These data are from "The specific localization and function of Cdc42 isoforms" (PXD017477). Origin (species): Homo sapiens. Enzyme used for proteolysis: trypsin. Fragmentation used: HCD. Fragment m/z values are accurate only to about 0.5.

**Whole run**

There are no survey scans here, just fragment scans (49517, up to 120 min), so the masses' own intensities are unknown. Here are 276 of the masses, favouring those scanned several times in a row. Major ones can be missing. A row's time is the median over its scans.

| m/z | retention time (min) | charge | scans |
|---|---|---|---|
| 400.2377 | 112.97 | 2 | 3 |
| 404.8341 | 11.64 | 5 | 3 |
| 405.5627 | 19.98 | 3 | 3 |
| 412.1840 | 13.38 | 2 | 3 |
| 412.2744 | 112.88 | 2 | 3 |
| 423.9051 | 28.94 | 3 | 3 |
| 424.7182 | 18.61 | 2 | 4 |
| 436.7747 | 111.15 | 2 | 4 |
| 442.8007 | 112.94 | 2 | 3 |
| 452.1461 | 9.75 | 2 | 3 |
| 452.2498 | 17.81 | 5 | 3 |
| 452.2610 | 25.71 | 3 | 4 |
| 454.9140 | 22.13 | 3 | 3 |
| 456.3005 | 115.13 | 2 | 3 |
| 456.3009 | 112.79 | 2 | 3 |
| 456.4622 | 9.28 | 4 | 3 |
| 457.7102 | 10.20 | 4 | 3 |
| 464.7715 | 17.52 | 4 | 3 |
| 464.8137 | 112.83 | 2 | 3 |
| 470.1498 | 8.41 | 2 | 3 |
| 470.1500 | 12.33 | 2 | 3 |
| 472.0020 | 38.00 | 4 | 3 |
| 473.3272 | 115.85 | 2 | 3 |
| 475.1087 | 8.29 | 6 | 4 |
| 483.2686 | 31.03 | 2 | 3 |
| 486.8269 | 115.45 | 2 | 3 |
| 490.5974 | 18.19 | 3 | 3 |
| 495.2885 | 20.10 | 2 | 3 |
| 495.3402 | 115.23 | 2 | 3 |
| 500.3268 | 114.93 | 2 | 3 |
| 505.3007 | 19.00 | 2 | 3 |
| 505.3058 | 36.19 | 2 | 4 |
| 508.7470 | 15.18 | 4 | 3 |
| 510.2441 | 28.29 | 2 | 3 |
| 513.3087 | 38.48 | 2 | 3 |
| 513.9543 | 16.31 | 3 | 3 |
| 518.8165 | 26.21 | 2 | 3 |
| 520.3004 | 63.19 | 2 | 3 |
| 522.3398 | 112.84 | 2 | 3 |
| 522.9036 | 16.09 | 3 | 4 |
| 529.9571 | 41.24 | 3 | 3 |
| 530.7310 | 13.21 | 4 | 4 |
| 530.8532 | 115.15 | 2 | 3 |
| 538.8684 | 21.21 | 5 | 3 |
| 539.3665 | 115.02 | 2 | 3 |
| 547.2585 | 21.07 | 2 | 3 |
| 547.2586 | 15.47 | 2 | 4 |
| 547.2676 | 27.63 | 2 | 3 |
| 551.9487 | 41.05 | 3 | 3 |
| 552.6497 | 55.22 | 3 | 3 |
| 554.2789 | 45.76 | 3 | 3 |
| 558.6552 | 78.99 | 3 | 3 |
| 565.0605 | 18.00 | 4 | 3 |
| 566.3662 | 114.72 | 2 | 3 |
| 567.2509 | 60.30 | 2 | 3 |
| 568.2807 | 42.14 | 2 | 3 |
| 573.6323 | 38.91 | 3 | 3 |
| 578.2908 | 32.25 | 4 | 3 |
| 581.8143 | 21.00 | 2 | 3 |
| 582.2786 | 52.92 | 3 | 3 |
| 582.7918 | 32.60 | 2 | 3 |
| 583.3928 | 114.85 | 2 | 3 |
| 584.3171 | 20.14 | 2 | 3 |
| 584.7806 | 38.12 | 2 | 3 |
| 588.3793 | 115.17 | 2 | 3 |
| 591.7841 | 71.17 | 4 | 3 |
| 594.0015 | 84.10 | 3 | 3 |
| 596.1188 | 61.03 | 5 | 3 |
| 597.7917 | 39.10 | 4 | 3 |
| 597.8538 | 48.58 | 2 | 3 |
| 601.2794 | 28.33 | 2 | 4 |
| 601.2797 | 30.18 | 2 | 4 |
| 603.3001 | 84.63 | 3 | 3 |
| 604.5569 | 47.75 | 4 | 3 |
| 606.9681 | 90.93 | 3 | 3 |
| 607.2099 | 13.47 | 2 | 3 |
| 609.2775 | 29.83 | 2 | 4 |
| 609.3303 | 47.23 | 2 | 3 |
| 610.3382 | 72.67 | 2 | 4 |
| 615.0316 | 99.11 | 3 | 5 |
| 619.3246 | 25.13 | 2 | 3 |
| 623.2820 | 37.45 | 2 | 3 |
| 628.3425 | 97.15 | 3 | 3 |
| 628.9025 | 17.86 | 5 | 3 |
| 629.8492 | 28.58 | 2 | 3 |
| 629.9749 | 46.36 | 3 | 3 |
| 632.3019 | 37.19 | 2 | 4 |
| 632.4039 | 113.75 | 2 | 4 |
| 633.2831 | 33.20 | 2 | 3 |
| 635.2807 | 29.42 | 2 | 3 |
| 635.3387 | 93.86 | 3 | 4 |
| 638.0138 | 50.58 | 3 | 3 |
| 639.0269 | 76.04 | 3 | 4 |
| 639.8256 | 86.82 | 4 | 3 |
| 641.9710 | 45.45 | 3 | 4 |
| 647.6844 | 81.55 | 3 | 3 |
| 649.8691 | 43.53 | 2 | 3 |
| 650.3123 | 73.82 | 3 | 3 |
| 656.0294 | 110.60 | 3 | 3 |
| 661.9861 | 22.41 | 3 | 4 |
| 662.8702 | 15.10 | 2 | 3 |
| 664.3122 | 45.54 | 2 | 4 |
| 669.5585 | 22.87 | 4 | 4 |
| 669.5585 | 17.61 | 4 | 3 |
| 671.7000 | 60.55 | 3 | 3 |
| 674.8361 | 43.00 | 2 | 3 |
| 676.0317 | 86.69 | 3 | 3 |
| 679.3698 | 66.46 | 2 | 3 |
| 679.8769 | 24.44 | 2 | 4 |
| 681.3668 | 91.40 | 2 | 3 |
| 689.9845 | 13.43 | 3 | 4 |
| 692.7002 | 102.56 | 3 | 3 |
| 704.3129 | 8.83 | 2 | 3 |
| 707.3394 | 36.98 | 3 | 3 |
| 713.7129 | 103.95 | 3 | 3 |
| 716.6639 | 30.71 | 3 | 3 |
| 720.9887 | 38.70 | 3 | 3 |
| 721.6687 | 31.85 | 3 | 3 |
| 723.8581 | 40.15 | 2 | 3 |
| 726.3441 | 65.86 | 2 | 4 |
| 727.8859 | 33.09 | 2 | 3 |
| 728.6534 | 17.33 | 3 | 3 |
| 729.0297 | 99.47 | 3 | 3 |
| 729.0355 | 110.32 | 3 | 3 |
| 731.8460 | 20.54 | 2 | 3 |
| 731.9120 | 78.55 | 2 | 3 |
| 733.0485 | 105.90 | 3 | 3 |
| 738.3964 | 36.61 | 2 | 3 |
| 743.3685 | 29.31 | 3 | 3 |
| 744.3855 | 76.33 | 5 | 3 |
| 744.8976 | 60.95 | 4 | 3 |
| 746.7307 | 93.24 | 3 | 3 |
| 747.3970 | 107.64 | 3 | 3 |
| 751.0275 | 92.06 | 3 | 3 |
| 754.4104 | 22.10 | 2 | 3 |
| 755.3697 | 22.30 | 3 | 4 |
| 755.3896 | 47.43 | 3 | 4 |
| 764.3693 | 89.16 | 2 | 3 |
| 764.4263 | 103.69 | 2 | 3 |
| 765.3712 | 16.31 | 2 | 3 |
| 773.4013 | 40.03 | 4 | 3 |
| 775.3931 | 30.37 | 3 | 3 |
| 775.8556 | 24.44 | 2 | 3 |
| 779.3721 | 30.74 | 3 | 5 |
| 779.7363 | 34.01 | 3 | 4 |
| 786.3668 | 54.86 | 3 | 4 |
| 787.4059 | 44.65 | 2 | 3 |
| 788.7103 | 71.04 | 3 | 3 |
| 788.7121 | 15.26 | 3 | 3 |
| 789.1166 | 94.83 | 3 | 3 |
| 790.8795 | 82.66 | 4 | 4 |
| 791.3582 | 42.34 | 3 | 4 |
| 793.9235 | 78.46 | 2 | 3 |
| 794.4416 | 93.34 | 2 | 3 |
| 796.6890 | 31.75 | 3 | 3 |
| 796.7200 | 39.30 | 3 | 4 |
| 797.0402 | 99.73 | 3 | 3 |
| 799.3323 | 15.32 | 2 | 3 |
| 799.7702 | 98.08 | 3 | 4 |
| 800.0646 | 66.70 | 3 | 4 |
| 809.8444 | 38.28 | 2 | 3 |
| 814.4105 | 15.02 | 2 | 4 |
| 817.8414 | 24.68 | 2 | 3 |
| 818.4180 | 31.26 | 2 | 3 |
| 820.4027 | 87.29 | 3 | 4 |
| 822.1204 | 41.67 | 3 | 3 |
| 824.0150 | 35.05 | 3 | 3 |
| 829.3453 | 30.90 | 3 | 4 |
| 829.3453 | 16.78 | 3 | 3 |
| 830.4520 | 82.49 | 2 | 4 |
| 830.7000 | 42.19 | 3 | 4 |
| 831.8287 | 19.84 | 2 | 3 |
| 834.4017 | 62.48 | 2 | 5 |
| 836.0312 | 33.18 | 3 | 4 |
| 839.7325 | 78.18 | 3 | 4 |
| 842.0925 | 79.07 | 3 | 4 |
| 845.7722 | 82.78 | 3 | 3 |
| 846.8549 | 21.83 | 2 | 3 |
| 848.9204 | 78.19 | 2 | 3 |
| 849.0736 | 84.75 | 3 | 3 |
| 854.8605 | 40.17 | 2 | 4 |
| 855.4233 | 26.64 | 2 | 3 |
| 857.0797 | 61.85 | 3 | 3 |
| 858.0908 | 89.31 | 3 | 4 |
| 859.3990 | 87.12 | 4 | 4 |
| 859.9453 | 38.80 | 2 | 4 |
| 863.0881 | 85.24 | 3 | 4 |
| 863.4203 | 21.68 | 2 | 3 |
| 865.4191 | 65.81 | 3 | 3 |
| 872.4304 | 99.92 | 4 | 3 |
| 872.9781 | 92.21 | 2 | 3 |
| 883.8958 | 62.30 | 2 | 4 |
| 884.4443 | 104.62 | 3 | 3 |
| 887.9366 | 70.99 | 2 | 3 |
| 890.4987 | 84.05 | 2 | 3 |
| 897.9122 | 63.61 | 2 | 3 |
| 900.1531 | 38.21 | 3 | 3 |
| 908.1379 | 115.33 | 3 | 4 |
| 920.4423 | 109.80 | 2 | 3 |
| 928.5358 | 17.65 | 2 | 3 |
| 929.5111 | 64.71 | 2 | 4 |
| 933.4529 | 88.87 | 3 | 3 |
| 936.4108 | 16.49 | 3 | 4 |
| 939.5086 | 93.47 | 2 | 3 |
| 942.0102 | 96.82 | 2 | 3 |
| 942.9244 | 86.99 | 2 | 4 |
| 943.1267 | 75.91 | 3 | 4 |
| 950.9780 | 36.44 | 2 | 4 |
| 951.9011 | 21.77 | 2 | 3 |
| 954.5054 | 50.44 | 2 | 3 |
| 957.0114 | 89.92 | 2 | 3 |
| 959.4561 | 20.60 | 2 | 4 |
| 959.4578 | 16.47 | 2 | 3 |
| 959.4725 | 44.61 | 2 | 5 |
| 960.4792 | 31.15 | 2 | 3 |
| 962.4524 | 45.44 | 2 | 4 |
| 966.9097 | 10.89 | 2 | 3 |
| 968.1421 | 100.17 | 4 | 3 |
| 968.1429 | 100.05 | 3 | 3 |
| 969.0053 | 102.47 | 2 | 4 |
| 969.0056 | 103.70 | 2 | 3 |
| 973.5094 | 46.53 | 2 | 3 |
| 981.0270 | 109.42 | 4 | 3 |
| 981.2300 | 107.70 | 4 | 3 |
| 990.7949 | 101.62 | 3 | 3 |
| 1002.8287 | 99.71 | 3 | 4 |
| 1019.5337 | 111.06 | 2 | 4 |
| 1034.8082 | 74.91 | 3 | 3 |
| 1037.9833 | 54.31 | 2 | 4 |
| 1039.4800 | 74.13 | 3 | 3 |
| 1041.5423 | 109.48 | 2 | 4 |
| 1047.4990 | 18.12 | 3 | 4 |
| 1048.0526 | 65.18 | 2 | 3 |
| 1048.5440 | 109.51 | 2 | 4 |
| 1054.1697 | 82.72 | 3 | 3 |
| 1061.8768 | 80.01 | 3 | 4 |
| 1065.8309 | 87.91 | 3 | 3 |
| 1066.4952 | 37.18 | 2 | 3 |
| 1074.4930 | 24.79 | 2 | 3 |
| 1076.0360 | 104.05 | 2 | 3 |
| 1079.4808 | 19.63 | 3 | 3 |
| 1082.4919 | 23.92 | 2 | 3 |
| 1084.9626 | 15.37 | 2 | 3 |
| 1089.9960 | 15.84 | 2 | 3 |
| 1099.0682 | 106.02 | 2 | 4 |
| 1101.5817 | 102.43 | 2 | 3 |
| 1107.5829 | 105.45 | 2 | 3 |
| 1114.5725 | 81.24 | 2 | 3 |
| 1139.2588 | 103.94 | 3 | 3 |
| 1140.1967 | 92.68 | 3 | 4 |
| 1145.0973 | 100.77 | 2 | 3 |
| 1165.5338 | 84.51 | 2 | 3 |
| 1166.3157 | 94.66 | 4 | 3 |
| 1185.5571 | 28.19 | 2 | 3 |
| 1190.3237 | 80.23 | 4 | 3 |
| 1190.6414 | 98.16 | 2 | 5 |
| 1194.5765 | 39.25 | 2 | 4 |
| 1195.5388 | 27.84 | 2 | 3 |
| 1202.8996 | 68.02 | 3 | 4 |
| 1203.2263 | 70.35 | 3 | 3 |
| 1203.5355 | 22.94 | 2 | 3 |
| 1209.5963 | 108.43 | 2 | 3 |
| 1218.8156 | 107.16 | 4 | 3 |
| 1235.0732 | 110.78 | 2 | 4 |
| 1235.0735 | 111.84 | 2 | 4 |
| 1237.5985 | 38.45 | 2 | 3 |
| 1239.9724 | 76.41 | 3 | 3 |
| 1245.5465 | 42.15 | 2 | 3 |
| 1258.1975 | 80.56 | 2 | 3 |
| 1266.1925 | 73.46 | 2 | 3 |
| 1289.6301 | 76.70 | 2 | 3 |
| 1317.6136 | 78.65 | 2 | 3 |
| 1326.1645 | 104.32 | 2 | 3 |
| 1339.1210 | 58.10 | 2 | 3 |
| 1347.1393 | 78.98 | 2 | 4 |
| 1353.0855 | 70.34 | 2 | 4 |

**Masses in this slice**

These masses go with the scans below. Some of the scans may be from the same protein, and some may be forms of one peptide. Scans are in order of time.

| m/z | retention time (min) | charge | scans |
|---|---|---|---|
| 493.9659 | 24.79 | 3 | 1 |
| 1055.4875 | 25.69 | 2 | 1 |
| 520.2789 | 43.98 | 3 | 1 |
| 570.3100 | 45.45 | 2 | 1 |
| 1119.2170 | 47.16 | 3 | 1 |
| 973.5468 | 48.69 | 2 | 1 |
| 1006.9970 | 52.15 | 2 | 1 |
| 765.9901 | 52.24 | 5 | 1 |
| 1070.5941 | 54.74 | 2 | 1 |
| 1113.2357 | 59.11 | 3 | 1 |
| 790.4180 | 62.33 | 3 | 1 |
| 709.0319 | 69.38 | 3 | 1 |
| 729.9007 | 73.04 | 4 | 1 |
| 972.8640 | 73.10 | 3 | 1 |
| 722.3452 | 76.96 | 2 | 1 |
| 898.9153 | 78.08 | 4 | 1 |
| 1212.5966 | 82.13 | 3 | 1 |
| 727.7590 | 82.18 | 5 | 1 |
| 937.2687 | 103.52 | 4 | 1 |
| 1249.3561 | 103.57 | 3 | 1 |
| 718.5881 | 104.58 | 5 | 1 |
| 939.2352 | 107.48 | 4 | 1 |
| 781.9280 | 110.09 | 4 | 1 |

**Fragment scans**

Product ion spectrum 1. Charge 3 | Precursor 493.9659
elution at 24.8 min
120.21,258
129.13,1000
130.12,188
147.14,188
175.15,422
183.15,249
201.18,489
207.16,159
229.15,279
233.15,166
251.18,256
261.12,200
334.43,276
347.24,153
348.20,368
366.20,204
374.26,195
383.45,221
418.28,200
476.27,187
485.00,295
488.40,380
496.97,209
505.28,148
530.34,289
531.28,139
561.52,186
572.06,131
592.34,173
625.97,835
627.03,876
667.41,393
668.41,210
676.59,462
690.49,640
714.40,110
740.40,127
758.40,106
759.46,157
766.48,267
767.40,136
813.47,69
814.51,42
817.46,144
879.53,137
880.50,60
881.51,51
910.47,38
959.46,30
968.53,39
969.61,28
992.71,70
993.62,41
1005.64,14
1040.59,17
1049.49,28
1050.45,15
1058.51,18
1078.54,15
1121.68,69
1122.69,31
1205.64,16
Peak annotations: y1 +R = 175.15, y4 +LNK = 530.34, y5 +H = 667.41, y5 2+ = 334.43, y6 +V = 766.48, y7 +L = 879.53, y8 +L = 992.71, y8 2+ = 496.97, y9 +E = 1121.68, y9 2+ = 561.52, y10 2+ +M = 627.03, y10 3+ = 418.28, y11 2+ +V = 676.59, b6 = 714.40, b7 +V = 813.47, b8 2+ +H = 476.27, y5 isotope = 668.41, y6 isotope = 767.40, b7 isotope = 814.51, y7 isotope = 880.50, y8 isotope = 993.62, y9 isotope = 1122.69
Best hit: KVMELLVHLNKR
Confidence in the match: confident

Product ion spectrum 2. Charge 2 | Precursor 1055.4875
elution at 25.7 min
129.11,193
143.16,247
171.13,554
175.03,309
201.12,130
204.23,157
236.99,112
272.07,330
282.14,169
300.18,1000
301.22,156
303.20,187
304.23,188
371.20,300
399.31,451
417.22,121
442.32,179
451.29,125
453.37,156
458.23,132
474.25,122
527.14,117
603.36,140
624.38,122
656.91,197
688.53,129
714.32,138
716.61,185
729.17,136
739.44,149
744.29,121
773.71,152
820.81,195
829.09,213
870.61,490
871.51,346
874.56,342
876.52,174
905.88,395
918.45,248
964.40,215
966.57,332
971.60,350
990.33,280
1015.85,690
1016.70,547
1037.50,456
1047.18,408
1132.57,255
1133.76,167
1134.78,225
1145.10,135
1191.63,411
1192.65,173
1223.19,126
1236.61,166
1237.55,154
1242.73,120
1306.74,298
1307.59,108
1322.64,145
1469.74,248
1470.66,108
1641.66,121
Peak annotations: y2 +GK = 204.23, y4 +RN = 474.25, y6 +EL = 716.61, y8 +SD = 918.45, y11 +GES = 1191.63, y12 +D = 1306.74, y13 +Y = 1469.74, y17 2+ = 905.88, b2 +AV = 171.13, b3 +E = 300.18, b4 +V = 399.31, y1-H2O = 129.11, b3-H2O = 282.14, b7-NH3 = 624.38, a2 = 143.16, a5 = 442.32, y12 isotope = 1307.59, y13 isotope = 1470.66
Best hit: AVEVAGNYDGESSDELRNGK
Confidence in the match: confident

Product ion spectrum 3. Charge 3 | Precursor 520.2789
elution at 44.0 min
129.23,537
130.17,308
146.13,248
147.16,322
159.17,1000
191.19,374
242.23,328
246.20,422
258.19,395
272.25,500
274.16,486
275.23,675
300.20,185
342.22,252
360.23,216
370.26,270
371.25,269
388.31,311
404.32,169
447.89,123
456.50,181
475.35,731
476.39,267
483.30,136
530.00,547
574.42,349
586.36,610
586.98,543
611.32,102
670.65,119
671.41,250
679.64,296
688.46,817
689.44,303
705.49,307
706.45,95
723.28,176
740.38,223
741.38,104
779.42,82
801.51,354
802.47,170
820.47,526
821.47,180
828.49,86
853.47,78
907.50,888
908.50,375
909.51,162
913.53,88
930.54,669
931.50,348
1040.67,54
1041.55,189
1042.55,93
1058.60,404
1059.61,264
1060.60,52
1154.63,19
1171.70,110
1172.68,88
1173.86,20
Peak annotations: y1 +K = 147.16, y2 +K = 275.23, y3 +L = 388.31, y7 = 820.47, y7 3+ = 274.16, y10 2+ +HTN = 586.98, b2 +EK = 258.19, b10 = 1171.70, b10 2+ = 586.36, b8-H2O 2+ = 483.30, b6 2+ or y3-H2O = 370.26, y7 isotope = 821.47
Best hit: EKEHTNLMSTLKK
Confidence in the match: probable

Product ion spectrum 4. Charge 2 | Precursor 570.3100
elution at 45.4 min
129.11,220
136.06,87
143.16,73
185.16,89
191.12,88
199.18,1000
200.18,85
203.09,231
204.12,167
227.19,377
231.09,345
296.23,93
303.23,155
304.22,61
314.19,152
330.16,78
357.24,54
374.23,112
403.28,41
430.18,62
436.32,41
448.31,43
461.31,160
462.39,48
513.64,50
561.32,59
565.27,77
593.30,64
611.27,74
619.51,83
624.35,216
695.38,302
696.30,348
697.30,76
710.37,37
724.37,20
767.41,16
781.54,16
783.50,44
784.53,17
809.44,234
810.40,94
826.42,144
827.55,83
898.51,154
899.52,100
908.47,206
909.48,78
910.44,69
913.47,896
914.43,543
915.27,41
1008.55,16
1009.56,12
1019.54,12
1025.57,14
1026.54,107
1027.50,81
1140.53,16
Peak annotations: y2 +GK = 204.12, y3 +V = 303.23, y4 +A = 374.23, y5 +S = 461.31, y5 2+ = 231.09, y6 +Y = 624.35, y7 +A = 695.38, y8 +M = 826.42, y9 +S = 913.47, y10 +L = 1026.54, b2 +LL = 227.19, b3 +S = 314.19, y1-H2O = 129.11, y4-NH3 = 357.24, y9-H2O 2+ = 448.31, y10-H2O = 1008.55, b3-H2O = 296.23, a2 = 199.18, a9 = 908.47, y8-NH3 or a8 = 809.44, precursor-H2O 2+ = 561.32, Y immonium = 136.06, y5 isotope = 462.39, y8 isotope = 827.55, y9 isotope = 914.43, y10 isotope = 1027.50
Best hit: LLSMAYSAVGK
Confidence in the match: confident

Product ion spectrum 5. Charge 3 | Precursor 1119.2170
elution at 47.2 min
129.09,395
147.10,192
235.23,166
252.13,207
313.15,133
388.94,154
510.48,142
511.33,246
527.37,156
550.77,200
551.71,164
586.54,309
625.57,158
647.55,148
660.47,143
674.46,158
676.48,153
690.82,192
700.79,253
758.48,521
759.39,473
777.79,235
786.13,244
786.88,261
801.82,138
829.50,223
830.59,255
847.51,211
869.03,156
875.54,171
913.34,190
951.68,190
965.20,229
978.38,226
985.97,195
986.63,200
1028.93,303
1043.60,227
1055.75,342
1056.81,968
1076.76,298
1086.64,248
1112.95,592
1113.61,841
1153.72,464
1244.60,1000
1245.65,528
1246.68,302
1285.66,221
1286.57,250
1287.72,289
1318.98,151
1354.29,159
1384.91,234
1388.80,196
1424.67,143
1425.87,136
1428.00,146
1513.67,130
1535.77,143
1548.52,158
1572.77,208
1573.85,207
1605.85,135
Peak annotations: y1 +K = 147.10, y5 = 674.46, y9 2+ = 550.77, y10 2+ +A = 586.54, y11 +D = 1286.57, y14 +GQT = 1572.77, y14 2+ = 786.88, y18 2+ = 978.38, y19 2+ +T = 1028.93, b12 2+ = 700.79, b13 +I = 1513.67, b14 2+ +G = 786.13, b28 2+ = 1548.52, y1-H2O = 129.09, y20-H2O 2+ = 1076.76, y13 2+ or y6-NH3 = 758.48, precursor-H2O 3+ = 1112.95, y14 isotope = 1573.85
Best hit: ETEQDRPSQNNTIGLVGQTDAPEVTREELK selected as M+1
Confidence in the match: likely

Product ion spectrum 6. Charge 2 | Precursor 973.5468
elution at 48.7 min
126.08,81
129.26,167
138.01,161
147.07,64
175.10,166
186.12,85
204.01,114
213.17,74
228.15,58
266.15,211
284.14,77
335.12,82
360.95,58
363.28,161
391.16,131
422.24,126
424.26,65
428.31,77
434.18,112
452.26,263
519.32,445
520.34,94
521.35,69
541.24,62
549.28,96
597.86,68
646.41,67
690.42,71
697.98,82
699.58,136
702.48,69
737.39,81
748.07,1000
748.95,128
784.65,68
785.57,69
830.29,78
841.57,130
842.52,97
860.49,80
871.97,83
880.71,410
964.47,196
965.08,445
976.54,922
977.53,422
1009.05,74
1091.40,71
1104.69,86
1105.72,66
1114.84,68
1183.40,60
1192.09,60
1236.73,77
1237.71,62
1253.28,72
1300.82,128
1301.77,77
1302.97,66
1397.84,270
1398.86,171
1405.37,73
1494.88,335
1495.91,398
Peak annotations: y1 +R = 175.10, y9 = 976.54, y10 +K = 1104.69, y12 +PV = 1300.82, y13 +P = 1397.84, y13 2+ = 699.58, y14 +P = 1494.88, y14 2+ = 748.07, y17 2+ +PPA = 880.71, b3 +EGP = 284.14, b5 +PA = 452.26, b6 +P = 549.28, b7 +P = 646.41, y13-H2O 2+ = 690.42, b3-H2O = 266.15, b4-H2O = 363.28, b5-H2O = 434.18, a5 = 424.26, precursor-H2O 2+ = 964.47, y9 isotope = 977.53, y10 isotope = 1105.72, y12 isotope = 1301.77, y13 isotope = 1398.86
Best hit: EGPPAPPPVKPPPSPVNIR
Confidence in the match: confident

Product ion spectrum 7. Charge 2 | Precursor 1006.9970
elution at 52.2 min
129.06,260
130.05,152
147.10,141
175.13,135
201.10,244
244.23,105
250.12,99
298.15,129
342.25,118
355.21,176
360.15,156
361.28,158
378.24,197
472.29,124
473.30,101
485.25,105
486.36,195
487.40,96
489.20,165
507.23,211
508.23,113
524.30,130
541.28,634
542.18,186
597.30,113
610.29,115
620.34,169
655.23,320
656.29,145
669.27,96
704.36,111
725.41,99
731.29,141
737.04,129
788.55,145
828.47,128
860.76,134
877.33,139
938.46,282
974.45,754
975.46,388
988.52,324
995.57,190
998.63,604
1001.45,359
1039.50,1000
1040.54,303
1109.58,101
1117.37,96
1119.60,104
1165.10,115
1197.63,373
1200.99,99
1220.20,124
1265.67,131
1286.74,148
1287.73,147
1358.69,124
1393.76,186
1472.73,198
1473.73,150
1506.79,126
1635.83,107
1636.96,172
Peak annotations: y1 +K = 147.10, y2 +C = 250.12, y3 +Q = 378.24, y4 +E = 507.23, y5 +L = 620.34, y7 +EQ = 877.33, y8 +P = 974.45, y11 +PWT = 1358.69, y12 +N = 1472.73, y12 2+ = 737.04, b5 = 541.28, b6 +N = 655.23, b8 +PW = 938.46, b9 +T = 1039.50, b11 +PE = 1265.67, b12 +Q = 1393.76, b13 +L = 1506.79, b14 +E = 1635.83, y3-H2O = 360.15, y4-H2O = 489.20, y6-NH3 = 731.29, b5-NH3 = 524.30, b10-NH3 = 1119.60, y1-H2O or a1 = 129.06, b5 isotope = 542.18, b6 isotope = 656.29, y8 isotope = 975.46, b9 isotope = 1040.54, y12 isotope = 1473.73
Best hit: RVIGDNPWTPEQLEQCK
Confidence in the match: probable

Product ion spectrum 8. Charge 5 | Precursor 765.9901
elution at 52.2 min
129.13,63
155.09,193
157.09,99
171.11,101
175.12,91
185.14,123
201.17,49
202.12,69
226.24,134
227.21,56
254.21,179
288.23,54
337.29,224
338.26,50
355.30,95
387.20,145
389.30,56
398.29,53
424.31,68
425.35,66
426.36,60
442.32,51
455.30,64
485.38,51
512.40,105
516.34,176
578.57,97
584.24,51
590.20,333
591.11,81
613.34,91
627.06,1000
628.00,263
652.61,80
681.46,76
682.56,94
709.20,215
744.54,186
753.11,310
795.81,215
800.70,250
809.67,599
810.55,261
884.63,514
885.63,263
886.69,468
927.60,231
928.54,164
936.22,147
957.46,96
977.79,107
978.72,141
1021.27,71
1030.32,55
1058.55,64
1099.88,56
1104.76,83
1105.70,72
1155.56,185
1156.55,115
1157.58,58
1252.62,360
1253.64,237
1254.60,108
Peak annotations: y1 +R = 175.12, y2 +L = 288.23, y4 +SH = 512.40, y8 = 927.60, y9 +M = 1058.55, y10 +P = 1155.56, y10 2+ = 578.57, y11 +P = 1252.62, y16 2+ = 884.63, y18 2+ +TS = 978.72, b2 +NS = 202.12, b4 +PV = 398.29, b14 2+ = 753.11, b15 2+ +I = 809.67, b17 2+ +PG = 886.69, b18 2+ +V = 936.22, b20 2+ +TS = 1030.32, y1-H2O = 157.09, b2-NH3 = 185.14, b19-H2O 2+ = 977.79, b20-H2O 2+ = 1021.27, y11 2+ or b6 = 627.06, y8 isotope = 928.54, y10 isotope = 1156.55, y11 isotope = 1253.64
Best hit: NSPVTKTPPRDLPTIPGVTSPSSDEPPMEASQSHLR
Confidence in the match: probable

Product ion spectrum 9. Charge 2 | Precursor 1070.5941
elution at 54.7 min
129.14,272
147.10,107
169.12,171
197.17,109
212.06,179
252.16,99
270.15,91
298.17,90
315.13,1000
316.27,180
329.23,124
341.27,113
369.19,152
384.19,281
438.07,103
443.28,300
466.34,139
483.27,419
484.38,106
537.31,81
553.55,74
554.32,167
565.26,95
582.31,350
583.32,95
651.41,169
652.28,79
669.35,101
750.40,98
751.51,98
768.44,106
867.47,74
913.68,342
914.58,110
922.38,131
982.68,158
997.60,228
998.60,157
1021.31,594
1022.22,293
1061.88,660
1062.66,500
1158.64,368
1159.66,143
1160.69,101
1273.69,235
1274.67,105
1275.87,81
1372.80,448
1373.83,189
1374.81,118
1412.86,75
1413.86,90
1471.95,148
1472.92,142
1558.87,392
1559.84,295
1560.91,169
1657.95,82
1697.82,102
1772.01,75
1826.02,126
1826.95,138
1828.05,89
Peak annotations: y1 +K = 147.10, y3 +PA = 315.13, y4 +K = 443.28, y10 = 1158.64, y11 +D = 1273.69, y12 +V = 1372.80, y13 +V = 1471.95, y14 +S = 1558.87, y15 +V = 1657.95, y16 +N = 1772.01, y19 2+ +PTA = 1021.31, b2 +VP = 197.17, b3 +T = 298.17, b4 +A = 369.19, b5 +N = 483.27, b6 +V = 582.31, b7 +S = 669.35, b8 +V = 768.44, b9 +V = 867.47, b16 = 1697.82, b17 +K = 1826.02, b17 2+ = 913.68, b19 2+ +PA = 997.60, y1-H2O = 129.14, b5-NH3 = 466.34, b6-NH3 = 565.26, b7-H2O = 651.41, b8-H2O = 750.40, a2 = 169.12, a3 = 270.15, a4 = 341.27, a6 or y5-H2O = 554.32, precursor-H2O 2+ = 1061.88, b5 isotope = 484.38, b6 isotope = 583.32, y10 isotope = 1159.66, y11 isotope = 1274.67, y12 isotope = 1373.83, y13 isotope = 1472.92, y14 isotope = 1559.84, b17 isotope = 1826.95
Best hit: VPTANVSVVDLTCRLEKPAK
Confidence in the match: probable

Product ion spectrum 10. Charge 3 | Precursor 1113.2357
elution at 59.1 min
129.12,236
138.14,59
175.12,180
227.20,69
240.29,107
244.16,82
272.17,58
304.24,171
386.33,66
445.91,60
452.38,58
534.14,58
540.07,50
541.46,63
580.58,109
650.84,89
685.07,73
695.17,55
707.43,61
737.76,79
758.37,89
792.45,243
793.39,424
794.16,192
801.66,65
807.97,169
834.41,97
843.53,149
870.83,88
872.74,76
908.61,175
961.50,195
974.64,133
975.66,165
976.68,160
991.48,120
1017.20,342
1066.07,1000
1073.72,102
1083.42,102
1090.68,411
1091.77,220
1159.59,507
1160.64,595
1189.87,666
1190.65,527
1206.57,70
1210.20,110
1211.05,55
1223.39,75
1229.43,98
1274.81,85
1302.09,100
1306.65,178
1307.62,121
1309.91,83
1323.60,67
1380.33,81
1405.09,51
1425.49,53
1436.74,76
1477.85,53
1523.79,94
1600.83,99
Peak annotations: y1 +R = 175.12, y2 +E = 304.24, y6 = 792.45, y8 +AQ = 991.48, y10 +PA = 1159.59, y10 2+ = 580.58, y11 +F = 1306.65, b3 +KEK = 386.33, b8 = 974.64, b11 2+ +PID = 650.84, b13 2+ +SQ = 758.37, b16 2+ +VAM = 908.61, y11 isotope = 1307.62
Best hit: KEKPLIQHPIDSQVAMSEFPAAQPLYDER
Confidence in the match: confident

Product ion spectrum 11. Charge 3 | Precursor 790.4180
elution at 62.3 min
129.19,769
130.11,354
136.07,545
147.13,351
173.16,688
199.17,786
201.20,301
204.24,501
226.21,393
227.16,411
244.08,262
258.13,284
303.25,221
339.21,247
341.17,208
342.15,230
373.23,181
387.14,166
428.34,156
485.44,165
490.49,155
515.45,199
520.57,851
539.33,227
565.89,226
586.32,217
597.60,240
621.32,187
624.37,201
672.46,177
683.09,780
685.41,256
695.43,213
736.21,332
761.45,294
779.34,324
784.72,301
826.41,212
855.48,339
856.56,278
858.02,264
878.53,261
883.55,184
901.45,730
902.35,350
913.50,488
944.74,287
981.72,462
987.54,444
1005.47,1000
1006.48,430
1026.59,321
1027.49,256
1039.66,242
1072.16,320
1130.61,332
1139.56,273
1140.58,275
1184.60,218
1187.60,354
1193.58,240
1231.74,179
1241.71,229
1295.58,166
Compared with scan 4, this peptide measures about 1229.63 Da heavier. Shared peaks include scan 4's b2, y2, y3, y6, y7, y8, y9 and y10.
Peak annotations: y1 +K = 147.13, y2 +G = 204.24, y3 +V = 303.25, y6 +YSA = 624.37, y7 +A = 695.43, y8 +M = 826.41, y9 +S = 913.50, y10 +L = 1026.59, y11 +L = 1139.56, y13 2+ +PK = 683.09, y19 2+ = 1072.16, b2 +LI = 227.16, b3 +N = 341.17, b6 +EYK = 761.45, b8 +ED = 1005.47, b11 2+ +PKL = 672.46, b13 3+ +LS = 515.45, y1-H2O = 129.19, b8-H2O = 987.54, a2 = 199.17, precursor-H2O 3+ = 784.72, Y immonium = 136.07, b8 isotope = 1006.48, y10 isotope = 1027.49
Best hit: LINEYKEDPKLLSMAYSAVGK
Confidence in the match: confident

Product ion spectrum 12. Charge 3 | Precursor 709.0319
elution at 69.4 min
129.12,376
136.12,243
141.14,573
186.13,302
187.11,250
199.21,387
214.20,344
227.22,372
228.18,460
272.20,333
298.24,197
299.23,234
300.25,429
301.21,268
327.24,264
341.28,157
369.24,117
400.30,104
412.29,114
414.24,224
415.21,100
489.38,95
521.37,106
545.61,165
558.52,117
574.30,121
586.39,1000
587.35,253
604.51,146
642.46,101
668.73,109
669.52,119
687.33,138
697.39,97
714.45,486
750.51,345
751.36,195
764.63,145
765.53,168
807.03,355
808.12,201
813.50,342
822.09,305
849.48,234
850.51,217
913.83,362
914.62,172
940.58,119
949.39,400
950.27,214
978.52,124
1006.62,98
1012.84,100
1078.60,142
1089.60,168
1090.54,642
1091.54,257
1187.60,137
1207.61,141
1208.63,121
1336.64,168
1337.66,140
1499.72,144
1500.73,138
Peak annotations: y4 = 489.38, y5 +P = 586.39, y6 +K = 714.45, y9 +NCF = 1078.60, y10 +E = 1207.61, y10 2+ = 604.51, y11 +E = 1336.64, y11 2+ = 668.73, y12 +Y = 1499.72, y12 2+ = 750.51, y13 2+ +I = 807.03, y15 2+ +NV = 913.83, y16 2+ +W = 1006.62, b2 +IW = 300.25, b3 +N = 414.24, y1-H2O = 129.12, a2 = 272.20, b11-H2O 2+ or y6-NH3 = 697.39, Y immonium = 136.12, y5 isotope = 587.35, y10 isotope = 1208.63, y11 isotope = 1337.66, y12 isotope = 1500.73
Best hit: IWNVIYEENCFKPQTIK
Confidence in the match: probable

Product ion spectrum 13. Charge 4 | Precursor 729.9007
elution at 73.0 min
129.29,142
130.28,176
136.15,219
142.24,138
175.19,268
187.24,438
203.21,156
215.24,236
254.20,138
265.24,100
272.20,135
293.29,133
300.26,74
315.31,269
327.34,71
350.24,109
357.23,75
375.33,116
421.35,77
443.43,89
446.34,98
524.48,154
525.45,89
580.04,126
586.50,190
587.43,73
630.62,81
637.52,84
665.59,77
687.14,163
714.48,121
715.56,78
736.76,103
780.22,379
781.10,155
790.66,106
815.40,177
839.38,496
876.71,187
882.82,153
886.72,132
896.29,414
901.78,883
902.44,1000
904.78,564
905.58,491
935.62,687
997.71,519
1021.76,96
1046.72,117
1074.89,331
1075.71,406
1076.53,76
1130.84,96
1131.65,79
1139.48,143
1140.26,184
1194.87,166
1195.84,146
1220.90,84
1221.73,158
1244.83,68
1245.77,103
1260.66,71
Compared with scan 9, the neutral mass is about 776.40 Da heavier. Recurring here: scan 9's y3 and y4. Shifted by that mass: scan 9's b3 to 1074.89 (b10 here).
Peak annotations: y3 +PAK = 315.31, y4 +K = 443.43, y7 2+ +RLE = 421.35, y10 2+ +LTC = 580.04, y11 2+ +D = 637.52, y12 2+ +V = 687.14, y13 2+ +V = 736.76, y14 2+ +S = 780.22, y16 2+ +NV = 886.72, y22 3+ = 815.40, y24 3+ +MA = 882.82, y25 3+ +G = 901.78, y26 3+ +T = 935.62, b2 +LT = 215.24, b3 +G = 272.20, b8 = 876.71, b10 +PT = 1074.89, b12 2+ +AN = 630.62, y1-H2O = 129.29, y1-NH3 = 130.28, b3-H2O = 254.20, a2 = 187.24, a4 = 375.33, a5 = 446.34, a10 = 1046.72, y20 3+ or b14-H2O 2+ = 714.48
Best hit: LTGMAFRVPTANVSVVDLTCRLEKPAK
Confidence in the match: probable

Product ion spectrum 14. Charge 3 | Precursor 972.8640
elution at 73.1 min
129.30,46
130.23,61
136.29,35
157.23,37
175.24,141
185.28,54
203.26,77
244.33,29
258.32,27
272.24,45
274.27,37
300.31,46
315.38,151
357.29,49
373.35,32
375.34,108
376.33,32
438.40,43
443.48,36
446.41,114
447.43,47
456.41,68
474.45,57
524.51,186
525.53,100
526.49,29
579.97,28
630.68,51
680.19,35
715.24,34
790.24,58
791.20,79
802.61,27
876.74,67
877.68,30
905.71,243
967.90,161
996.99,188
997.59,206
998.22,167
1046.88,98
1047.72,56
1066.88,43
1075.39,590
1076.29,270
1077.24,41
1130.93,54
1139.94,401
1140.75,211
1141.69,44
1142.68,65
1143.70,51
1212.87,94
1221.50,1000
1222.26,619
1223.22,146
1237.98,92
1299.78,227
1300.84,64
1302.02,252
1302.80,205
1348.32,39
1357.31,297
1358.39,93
The same neutral mass as scan 13, in a different charge state and at about the same time. Shared peaks include scan 13's b3, y3, y4 and y10 2+.
Peak annotations: y3 +PAK = 315.38, y4 +K = 443.48, y10 2+ = 579.97, b3 +LTG = 272.24, b13 2+ = 680.19, b23 2+ = 1237.98, b24 2+ +K = 1302.02, a4 = 375.34
Best hit: LTGMAFRVPTANVSVVDLTCRLEKPAK
Confidence in the match: probable

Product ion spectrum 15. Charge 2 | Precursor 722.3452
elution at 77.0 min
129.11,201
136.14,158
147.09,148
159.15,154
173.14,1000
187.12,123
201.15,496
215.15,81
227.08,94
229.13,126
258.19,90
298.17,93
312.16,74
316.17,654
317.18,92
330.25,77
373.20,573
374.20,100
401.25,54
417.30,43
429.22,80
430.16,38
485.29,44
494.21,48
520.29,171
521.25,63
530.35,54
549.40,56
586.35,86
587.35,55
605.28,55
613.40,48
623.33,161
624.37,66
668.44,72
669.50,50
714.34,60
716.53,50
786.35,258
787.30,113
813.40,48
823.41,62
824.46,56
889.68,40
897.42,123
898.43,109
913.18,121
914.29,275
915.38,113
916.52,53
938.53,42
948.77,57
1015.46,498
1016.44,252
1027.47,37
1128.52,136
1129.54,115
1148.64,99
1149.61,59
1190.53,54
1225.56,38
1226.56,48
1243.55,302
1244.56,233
Peak annotations: y1 +K = 147.09, y3 +PE = 373.20, y4 +F = 520.29, y5 +C = 623.33, y6 +Y = 786.35, y7 +Q = 914.29, y8 +T = 1015.46, y9 +L = 1128.52, y10 +D = 1243.55, b2 +SL = 201.15, b3 +D = 316.17, b4 +L = 429.22, b5 +T = 530.35, y1-H2O = 129.11, y2-H2O = 258.19, y5-H2O = 605.28, y7-NH3 = 897.42, y10-H2O = 1225.56, y10-NH3 = 1226.56, b3-H2O = 298.17, a2 = 173.14, a4 = 401.25, Y immonium = 136.14, y3 isotope = 374.20, y4 isotope = 521.25, y5 isotope = 624.37, y6 isotope = 787.30, y7 isotope = 915.38, y8 isotope = 1016.44, y9 isotope = 1129.54, y10 isotope = 1244.56
Best hit: SLDLTQYCFPEK
Confidence in the match: probable

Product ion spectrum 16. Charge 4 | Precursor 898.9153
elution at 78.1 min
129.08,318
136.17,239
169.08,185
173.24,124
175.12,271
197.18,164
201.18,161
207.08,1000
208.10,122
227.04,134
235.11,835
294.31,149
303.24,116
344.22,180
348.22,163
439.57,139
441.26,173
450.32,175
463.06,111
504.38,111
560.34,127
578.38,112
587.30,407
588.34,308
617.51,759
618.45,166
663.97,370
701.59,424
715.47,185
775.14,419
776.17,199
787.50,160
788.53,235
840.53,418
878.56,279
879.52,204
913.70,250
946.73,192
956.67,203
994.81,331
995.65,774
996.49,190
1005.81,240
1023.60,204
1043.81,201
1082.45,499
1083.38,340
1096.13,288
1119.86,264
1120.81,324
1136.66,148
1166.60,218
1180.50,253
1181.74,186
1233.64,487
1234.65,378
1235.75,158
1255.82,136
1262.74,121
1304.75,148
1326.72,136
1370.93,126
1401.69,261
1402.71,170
Peak annotations: y1 +R = 175.12, y2 +Q = 303.24, y3 +F = 450.32, y4 +H = 587.30, y4 2+ = 294.31, y5 +K = 715.47, y6 +Y = 878.56, y7 2+ +E = 504.38, y8 +E = 1136.66, y9 +P = 1233.64, y9 2+ = 617.51, y10 +A = 1304.75, y11 +P = 1401.69, y11 2+ = 701.59, y12 2+ +F = 775.14, y15 2+ +VED = 946.73, y16 2+ +P = 994.81, y16 3+ = 663.97, y22 3+ = 913.70, y24 3+ +FE = 1005.81, y26 3+ +DD = 1082.45, y27 3+ +L = 1119.86, b2 +SF = 235.11, b3 +L = 348.22, b5 +DD = 578.38, b18 2+ = 1096.13, a2 = 207.08, y19 3+ or b20 3+ = 787.50, y23 3+ or b16-NH3 2+ = 956.67, y19 2+ or b20 2+ = 1180.50, Y immonium = 136.17, y9 isotope = 1234.65, y11 isotope = 1402.71
Best hit: SFLDDFESKYSFHPVEDFPAPEEYKHFQR selected as M+1
Confidence in the match: confident

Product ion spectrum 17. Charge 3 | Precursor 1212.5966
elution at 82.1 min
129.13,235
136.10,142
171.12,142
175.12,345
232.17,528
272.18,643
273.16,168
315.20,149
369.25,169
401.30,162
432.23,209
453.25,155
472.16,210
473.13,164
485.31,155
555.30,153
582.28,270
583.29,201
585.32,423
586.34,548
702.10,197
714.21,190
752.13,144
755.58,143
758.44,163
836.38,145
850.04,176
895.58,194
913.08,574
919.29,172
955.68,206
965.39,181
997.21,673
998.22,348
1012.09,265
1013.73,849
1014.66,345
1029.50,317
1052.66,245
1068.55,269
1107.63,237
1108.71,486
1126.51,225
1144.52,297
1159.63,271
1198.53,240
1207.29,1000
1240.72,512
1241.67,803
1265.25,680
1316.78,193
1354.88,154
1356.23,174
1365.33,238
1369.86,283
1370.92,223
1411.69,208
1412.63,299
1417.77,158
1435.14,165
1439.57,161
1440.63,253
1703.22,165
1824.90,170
Peak annotations: y1 +R = 175.12, y2 +G = 232.17, y8 2+ = 453.25, y9 +Y = 1068.55, y26 2+ = 1439.57, y27 3+ +R = 1012.09, b6 = 758.44, b7 +H = 895.58, b18 2+ = 1013.73, b20 2+ +PE = 1126.51, b12-H2O = 1316.78, b9 or y19 2+ = 1107.63, Y immonium = 136.10
Best hit: LLLFDRHPDGVASVSFRDPEEADYCIQTLDGR selected as M+1
Confidence in the match: probable

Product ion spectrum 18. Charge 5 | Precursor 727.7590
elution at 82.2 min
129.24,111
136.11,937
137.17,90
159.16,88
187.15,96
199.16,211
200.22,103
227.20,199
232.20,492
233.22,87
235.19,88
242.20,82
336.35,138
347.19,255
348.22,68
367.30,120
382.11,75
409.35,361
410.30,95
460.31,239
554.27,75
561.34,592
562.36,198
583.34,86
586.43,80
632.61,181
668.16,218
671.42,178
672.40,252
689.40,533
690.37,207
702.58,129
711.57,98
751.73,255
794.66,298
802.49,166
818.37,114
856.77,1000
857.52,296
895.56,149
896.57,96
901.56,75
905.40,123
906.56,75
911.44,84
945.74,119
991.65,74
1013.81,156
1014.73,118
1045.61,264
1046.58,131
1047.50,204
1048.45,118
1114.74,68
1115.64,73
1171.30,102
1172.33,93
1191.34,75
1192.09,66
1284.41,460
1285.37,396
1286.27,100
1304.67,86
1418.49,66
Peak annotations: y2 +GR = 232.20, y3 +D = 347.19, y4 +L = 460.31, y5 +T = 561.34, y6 +Q = 689.40, y7 +I = 802.49, y8 +C = 905.40, b2 +LL = 227.20, b7 = 895.56, b9 2+ +PD = 554.27, b11 2+ +GV = 632.61, b12 2+ +A = 668.16, b13 2+ +S = 711.57, b18 2+ = 1013.81, b20 3+ +PE = 751.73, b21 2+ +E = 1191.34, b21 3+ = 794.66, b23 2+ +AD = 1284.41, b23 3+ = 856.77, y6-H2O = 671.42, y6-NH3 = 672.40, a2 = 199.16, b22 3+ or y22-H2O 3+ = 818.37, Y immonium = 136.11, y5 isotope = 562.36, y6 isotope = 690.37, b7 isotope = 896.57, y8 isotope = 906.56
Best hit: LLLFDRHPDGVASVSFRDPEEADYCIQTLDGR
Confidence in the match: probable

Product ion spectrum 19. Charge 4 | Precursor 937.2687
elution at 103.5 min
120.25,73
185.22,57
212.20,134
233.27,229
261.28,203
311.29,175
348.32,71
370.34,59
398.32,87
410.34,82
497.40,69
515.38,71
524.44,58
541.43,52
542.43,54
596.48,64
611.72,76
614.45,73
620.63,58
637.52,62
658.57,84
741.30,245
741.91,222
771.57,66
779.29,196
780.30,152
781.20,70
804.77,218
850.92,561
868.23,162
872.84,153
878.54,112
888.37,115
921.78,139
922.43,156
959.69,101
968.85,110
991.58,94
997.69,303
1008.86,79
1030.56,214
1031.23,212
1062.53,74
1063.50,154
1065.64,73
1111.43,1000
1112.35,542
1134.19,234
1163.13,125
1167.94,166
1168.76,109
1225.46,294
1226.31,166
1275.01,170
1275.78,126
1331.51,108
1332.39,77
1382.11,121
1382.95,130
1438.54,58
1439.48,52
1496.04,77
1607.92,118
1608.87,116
Peak annotations: y6 = 771.57, y10 2+ = 620.63, y14 = 1607.92, y14 2+ = 804.77, y17 2+ +TKV = 968.85, y19 2+ +GM = 1062.53, y20 3+ +P = 741.30, y21 2+ +L = 1167.94, y22 2+ +D = 1225.46, y23 2+ +V = 1275.01, y24 2+ +L = 1331.51, y25 2+ +T = 1382.11, y25 3+ = 921.78, y26 2+ +L = 1438.54, y29 3+ +VVN = 1063.50, b2 +IF = 261.28, b3 +S = 348.32, y3-H2O = 398.32, b5-H2O = 541.43, b5-NH3 = 542.43, a2 = 233.27, y5 or b6 = 658.57, y17-H2O 2+ or y26 3+ = 959.69, y27 3+ or y8-NH3 = 997.69, y28 3+ or b29 3+ = 1030.56, y20 2+ or y9 = 1111.43, F immonium = 120.25, y14 isotope = 1608.87
Best hit: IFSPNVVNLTLVDLPGMTKVPVGDQPKDIELQIR
Confidence in the match: confident

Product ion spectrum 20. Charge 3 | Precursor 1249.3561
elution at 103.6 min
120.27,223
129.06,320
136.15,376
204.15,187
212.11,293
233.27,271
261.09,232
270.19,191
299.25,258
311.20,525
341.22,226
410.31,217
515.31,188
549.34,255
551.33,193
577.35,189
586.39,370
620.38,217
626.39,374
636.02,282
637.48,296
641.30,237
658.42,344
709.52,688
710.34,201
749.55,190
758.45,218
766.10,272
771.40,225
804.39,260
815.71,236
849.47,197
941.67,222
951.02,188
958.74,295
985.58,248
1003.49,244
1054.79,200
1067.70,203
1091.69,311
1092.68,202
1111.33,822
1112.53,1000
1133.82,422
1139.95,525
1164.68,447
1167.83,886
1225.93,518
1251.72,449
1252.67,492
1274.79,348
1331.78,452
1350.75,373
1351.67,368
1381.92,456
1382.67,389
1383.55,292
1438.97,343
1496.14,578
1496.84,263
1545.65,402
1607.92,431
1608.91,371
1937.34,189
Same neutral mass as scan 19, at another charge and at about the same time. The peaks in common include scan 19's b2, y6, y10 2+, y14, y14 2+, y21 2+, y23 2+ and y25 2+.
Peak annotations: y6 = 771.40, y10 2+ = 620.38, y14 = 1607.92, y14 2+ = 804.39, y20 2+ = 1111.33, y21 2+ +L = 1167.83, y23 2+ +VD = 1274.79, y25 2+ +TL = 1381.92, y31 3+ = 1133.82, b2 +IF = 261.09, y2-H2O = 270.19, b10-H2O = 1067.70, a2 = 233.27, b6-NH3 or y5-NH3 = 641.30, y5 or b6 = 658.42, F immonium = 120.27, y14 isotope = 1608.91
Best hit: IFSPNVVNLTLVDLPGMTKVPVGDQPKDIELQIR
Confidence in the match: probable

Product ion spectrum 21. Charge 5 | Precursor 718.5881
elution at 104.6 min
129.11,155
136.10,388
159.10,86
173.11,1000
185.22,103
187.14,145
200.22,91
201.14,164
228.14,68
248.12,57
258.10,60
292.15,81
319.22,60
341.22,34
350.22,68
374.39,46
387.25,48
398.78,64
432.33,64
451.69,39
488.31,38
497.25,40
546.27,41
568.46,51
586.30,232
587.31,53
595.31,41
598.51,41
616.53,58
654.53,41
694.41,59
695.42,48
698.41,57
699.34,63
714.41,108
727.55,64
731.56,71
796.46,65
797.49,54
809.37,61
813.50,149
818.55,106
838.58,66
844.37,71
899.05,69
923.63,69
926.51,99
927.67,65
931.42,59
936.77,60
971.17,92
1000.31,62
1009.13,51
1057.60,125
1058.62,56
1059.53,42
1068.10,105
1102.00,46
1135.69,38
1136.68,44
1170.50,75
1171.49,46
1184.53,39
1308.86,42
Peak annotations: y2 +TK = 248.12, y3 +A = 319.22, y4 +L = 432.33, y6 +AI = 616.53, y7 +D = 731.56, y11 = 1057.60, y12 2+ +L = 586.30, y13 2+ +H = 654.53, y23 3+ = 818.55, y27 3+ = 971.17, y29 3+ +YQ = 1068.10, b2 +SL = 201.14, b3 +G = 258.10, b4 +E = 387.25, b10 = 1136.68, y1-H2O = 129.11, y7-NH3 = 714.41, y9-NH3 = 926.51, a2 = 173.11, Y immonium = 136.10, y9-NH3 isotope = 927.67, y11 isotope = 1058.62
Best hit: SLGEYQCLLELHGFHQVQVVHLGGVLDAILATK selected as M+1
Confidence in the match: probable

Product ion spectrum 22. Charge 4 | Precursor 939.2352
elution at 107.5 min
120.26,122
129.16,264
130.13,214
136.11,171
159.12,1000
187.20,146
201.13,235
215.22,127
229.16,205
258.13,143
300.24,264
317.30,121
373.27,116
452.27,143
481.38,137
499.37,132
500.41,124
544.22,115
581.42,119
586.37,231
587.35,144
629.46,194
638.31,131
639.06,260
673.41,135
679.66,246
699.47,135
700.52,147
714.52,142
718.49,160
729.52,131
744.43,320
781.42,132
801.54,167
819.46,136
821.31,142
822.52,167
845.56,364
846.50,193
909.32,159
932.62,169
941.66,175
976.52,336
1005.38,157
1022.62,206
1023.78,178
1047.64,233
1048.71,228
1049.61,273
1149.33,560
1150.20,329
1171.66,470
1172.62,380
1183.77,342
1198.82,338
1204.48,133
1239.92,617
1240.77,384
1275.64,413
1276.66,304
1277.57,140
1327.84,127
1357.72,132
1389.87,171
Peak annotations: y3 +AVK = 317.30, y5 +NL = 544.22, y6 +E = 673.41, y7 +A = 744.43, y8 +T = 845.56, y9 +M = 976.52, y10 +A = 1047.64, y12 +PM = 1275.64, y12 2+ = 638.31, y17 2+ = 941.66, y19 2+ +TD = 1049.61, y21 2+ +SL = 1149.33, y22 2+ +V = 1198.82, b3 +LGS = 258.13, b4 +D = 373.27, b11 = 1171.66, b12 +W = 1357.72, b12 2+ = 679.66, b21 2+ = 1183.77, b22 2+ +L = 1239.92, b25 2+ +PMA = 1389.87, y1-H2O = 129.16, y2-NH3 = 229.16, y3-NH3 = 300.24, y17-H2O 2+ = 932.62, a7 = 699.47, b11 2+ or a6 = 586.37, W immonium = 159.12, y8 isotope = 846.50, b11 isotope = 1172.62, y12 isotope = 1276.66
Best hit: LGSDIKLEDSLWVSLTDQ[+0.9840]HVQLPMAMTAENLAVK
Confidence in the match: possible
Also possible: LGSDIKLEDSLWVSLTDQHVQ[+0.9840]LPMAMTAENLAVK, unlikely; LGSDIKLEDSLWVSLTDQHVQLPMAMTAENLAVK selected as M+1, unlikely

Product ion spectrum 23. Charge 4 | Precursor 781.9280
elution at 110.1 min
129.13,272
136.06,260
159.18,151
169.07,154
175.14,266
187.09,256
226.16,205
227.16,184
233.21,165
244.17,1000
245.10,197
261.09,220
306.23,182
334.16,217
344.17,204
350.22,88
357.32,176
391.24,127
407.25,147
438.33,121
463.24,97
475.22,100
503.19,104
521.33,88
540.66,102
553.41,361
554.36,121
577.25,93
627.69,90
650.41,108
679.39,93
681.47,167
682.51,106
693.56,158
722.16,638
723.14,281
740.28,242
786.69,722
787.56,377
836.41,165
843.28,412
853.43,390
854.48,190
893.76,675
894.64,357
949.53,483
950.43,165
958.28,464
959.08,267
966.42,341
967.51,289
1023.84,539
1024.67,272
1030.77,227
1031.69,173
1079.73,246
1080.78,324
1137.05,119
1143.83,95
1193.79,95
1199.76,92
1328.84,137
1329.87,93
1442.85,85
Peak annotations: y2 +PK = 244.17, y3 +L = 357.32, y5 +PV = 553.41, y6 +K = 681.47, y9 +HVI = 1030.77, y10 +I = 1143.83, y12 2+ +NQ = 693.56, y13 +G = 1442.85, y13 2+ = 722.16, y14 2+ +E = 786.69, y15 2+ +L = 843.28, y17 2+ +ET = 958.28, y18 2+ +M = 1023.84, y20 2+ +LI = 1137.05, b2 +FW = 334.16, b3 +E = 463.24, b4 +N = 577.25, b5 +Y = 740.28, b6 +I = 853.43, b7 +L = 966.42, b8 +I = 1079.73, y1-H2O = 129.13, y2-H2O = 226.16, y4-H2O = 438.33, b6-NH3 = 836.41, a2 = 306.23, y8 or y16 2+ = 893.76, Y immonium = 136.06, W immonium = 159.18, y5 isotope = 554.36, b6 isotope = 854.48, y9 isotope = 1031.69
Best hit: FWENYILIMETLEGNQIHVIKPVLPK
Confidence in the match: confident

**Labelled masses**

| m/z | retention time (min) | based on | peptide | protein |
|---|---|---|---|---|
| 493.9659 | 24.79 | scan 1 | KVMELLVHLNKR | ECPAS |
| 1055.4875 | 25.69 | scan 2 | AVEVAGNYDGESSDELRNGK | ATM |
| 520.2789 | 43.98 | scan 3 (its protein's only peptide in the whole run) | EKEHTNLMSTLKK | CLUL1 (rests on one peptide) |
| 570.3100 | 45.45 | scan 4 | LLSMAYSAVGK | ECPAS |
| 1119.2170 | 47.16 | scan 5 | ETEQDRPSQNNTIGLVGQTDAPEVTREELK selected as M+1 (uncertain) | INTS2, if the peptide is right |
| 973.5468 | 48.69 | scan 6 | EGPPAPPPVKPPPSPVNIR | WIPF2 |
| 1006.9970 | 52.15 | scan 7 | RVIGDNPWTPEQLEQCK | ECPAS |
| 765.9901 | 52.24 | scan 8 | NSPVTKTPPRDLPTIPGVTSPSSDEPPMEASQSHLR | EIF4EBP1 |
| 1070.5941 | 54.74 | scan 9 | VPTANVSVVDLTCRLEKPAK | GAPDH |
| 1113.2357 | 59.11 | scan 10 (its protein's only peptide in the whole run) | KEKPLIQHPIDSQVAMSEFPAAQPLYDER | DIAPH2 (rests on one peptide) |
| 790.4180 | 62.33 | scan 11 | LINEYKEDPKLLSMAYSAVGK | ECPAS |
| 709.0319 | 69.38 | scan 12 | IWNVIYEENCFKPQTIK | ERO1A |
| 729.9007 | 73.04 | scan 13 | LTGMAFRVPTANVSVVDLTCRLEKPAK | GAPDH |
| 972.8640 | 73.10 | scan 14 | LTGMAFRVPTANVSVVDLTCRLEKPAK | GAPDH |
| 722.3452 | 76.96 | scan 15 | SLDLTQYCFPEK | TARBP1 |
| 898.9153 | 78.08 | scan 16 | SFLDDFESKYSFHPVEDFPAPEEYKHFQR selected as M+1 | WIPF2 |
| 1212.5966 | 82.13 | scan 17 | LLLFDRHPDGVASVSFRDPEEADYCIQTLDGR selected as M+1 | HTATSF1 |
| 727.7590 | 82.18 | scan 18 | LLLFDRHPDGVASVSFRDPEEADYCIQTLDGR | HTATSF1 |
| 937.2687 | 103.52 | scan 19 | IFSPNVVNLTLVDLPGMTKVPVGDQPKDIELQIR | DNM1L |
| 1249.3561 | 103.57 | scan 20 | IFSPNVVNLTLVDLPGMTKVPVGDQPKDIELQIR | DNM1L |
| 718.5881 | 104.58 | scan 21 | SLGEYQCLLELHGFHQVQVVHLGGVLDAILATK selected as M+1 | ASMTL |
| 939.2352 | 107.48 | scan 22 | LGSDIKLEDSLWVSLTDQ[+0.9840]HVQLPMAMTAENLAVK (modification uncertain) | ACAA2 |
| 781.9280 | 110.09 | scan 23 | FWENYILIMETLEGNQIHVIKPVLPK | TARBP1 |

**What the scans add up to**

- Scans 1, 4, 7 and 11: 4 peptides of Proteasome adapter and scaffold protein ECM29 (ECPAS, Q5VYK3). These scans cover residues 57-68, 228-244 and 405-425 of its 1845 residues.
- Scans 6 and 16: 2 peptides of WAS/WASL-interacting protein family member 2 (WIPF2, Q8TF74). These scans cover residues 222-240 and 391-419 of its 440 residues.
- Scans 9, 13 and 14: 2 peptides of Glyceraldehyde-3-phosphate dehydrogenase (GAPDH, P04406). These scans cover residues 228-254 of its 335 residues.
- Scans 15 and 23: 2 peptides of tRNA (guanosine(18)-2'-O)-methyltransferase TARBP1 (TARBP1, Q13395). These scans cover residues 328-353 and 1549-1560 of its 1621 residues.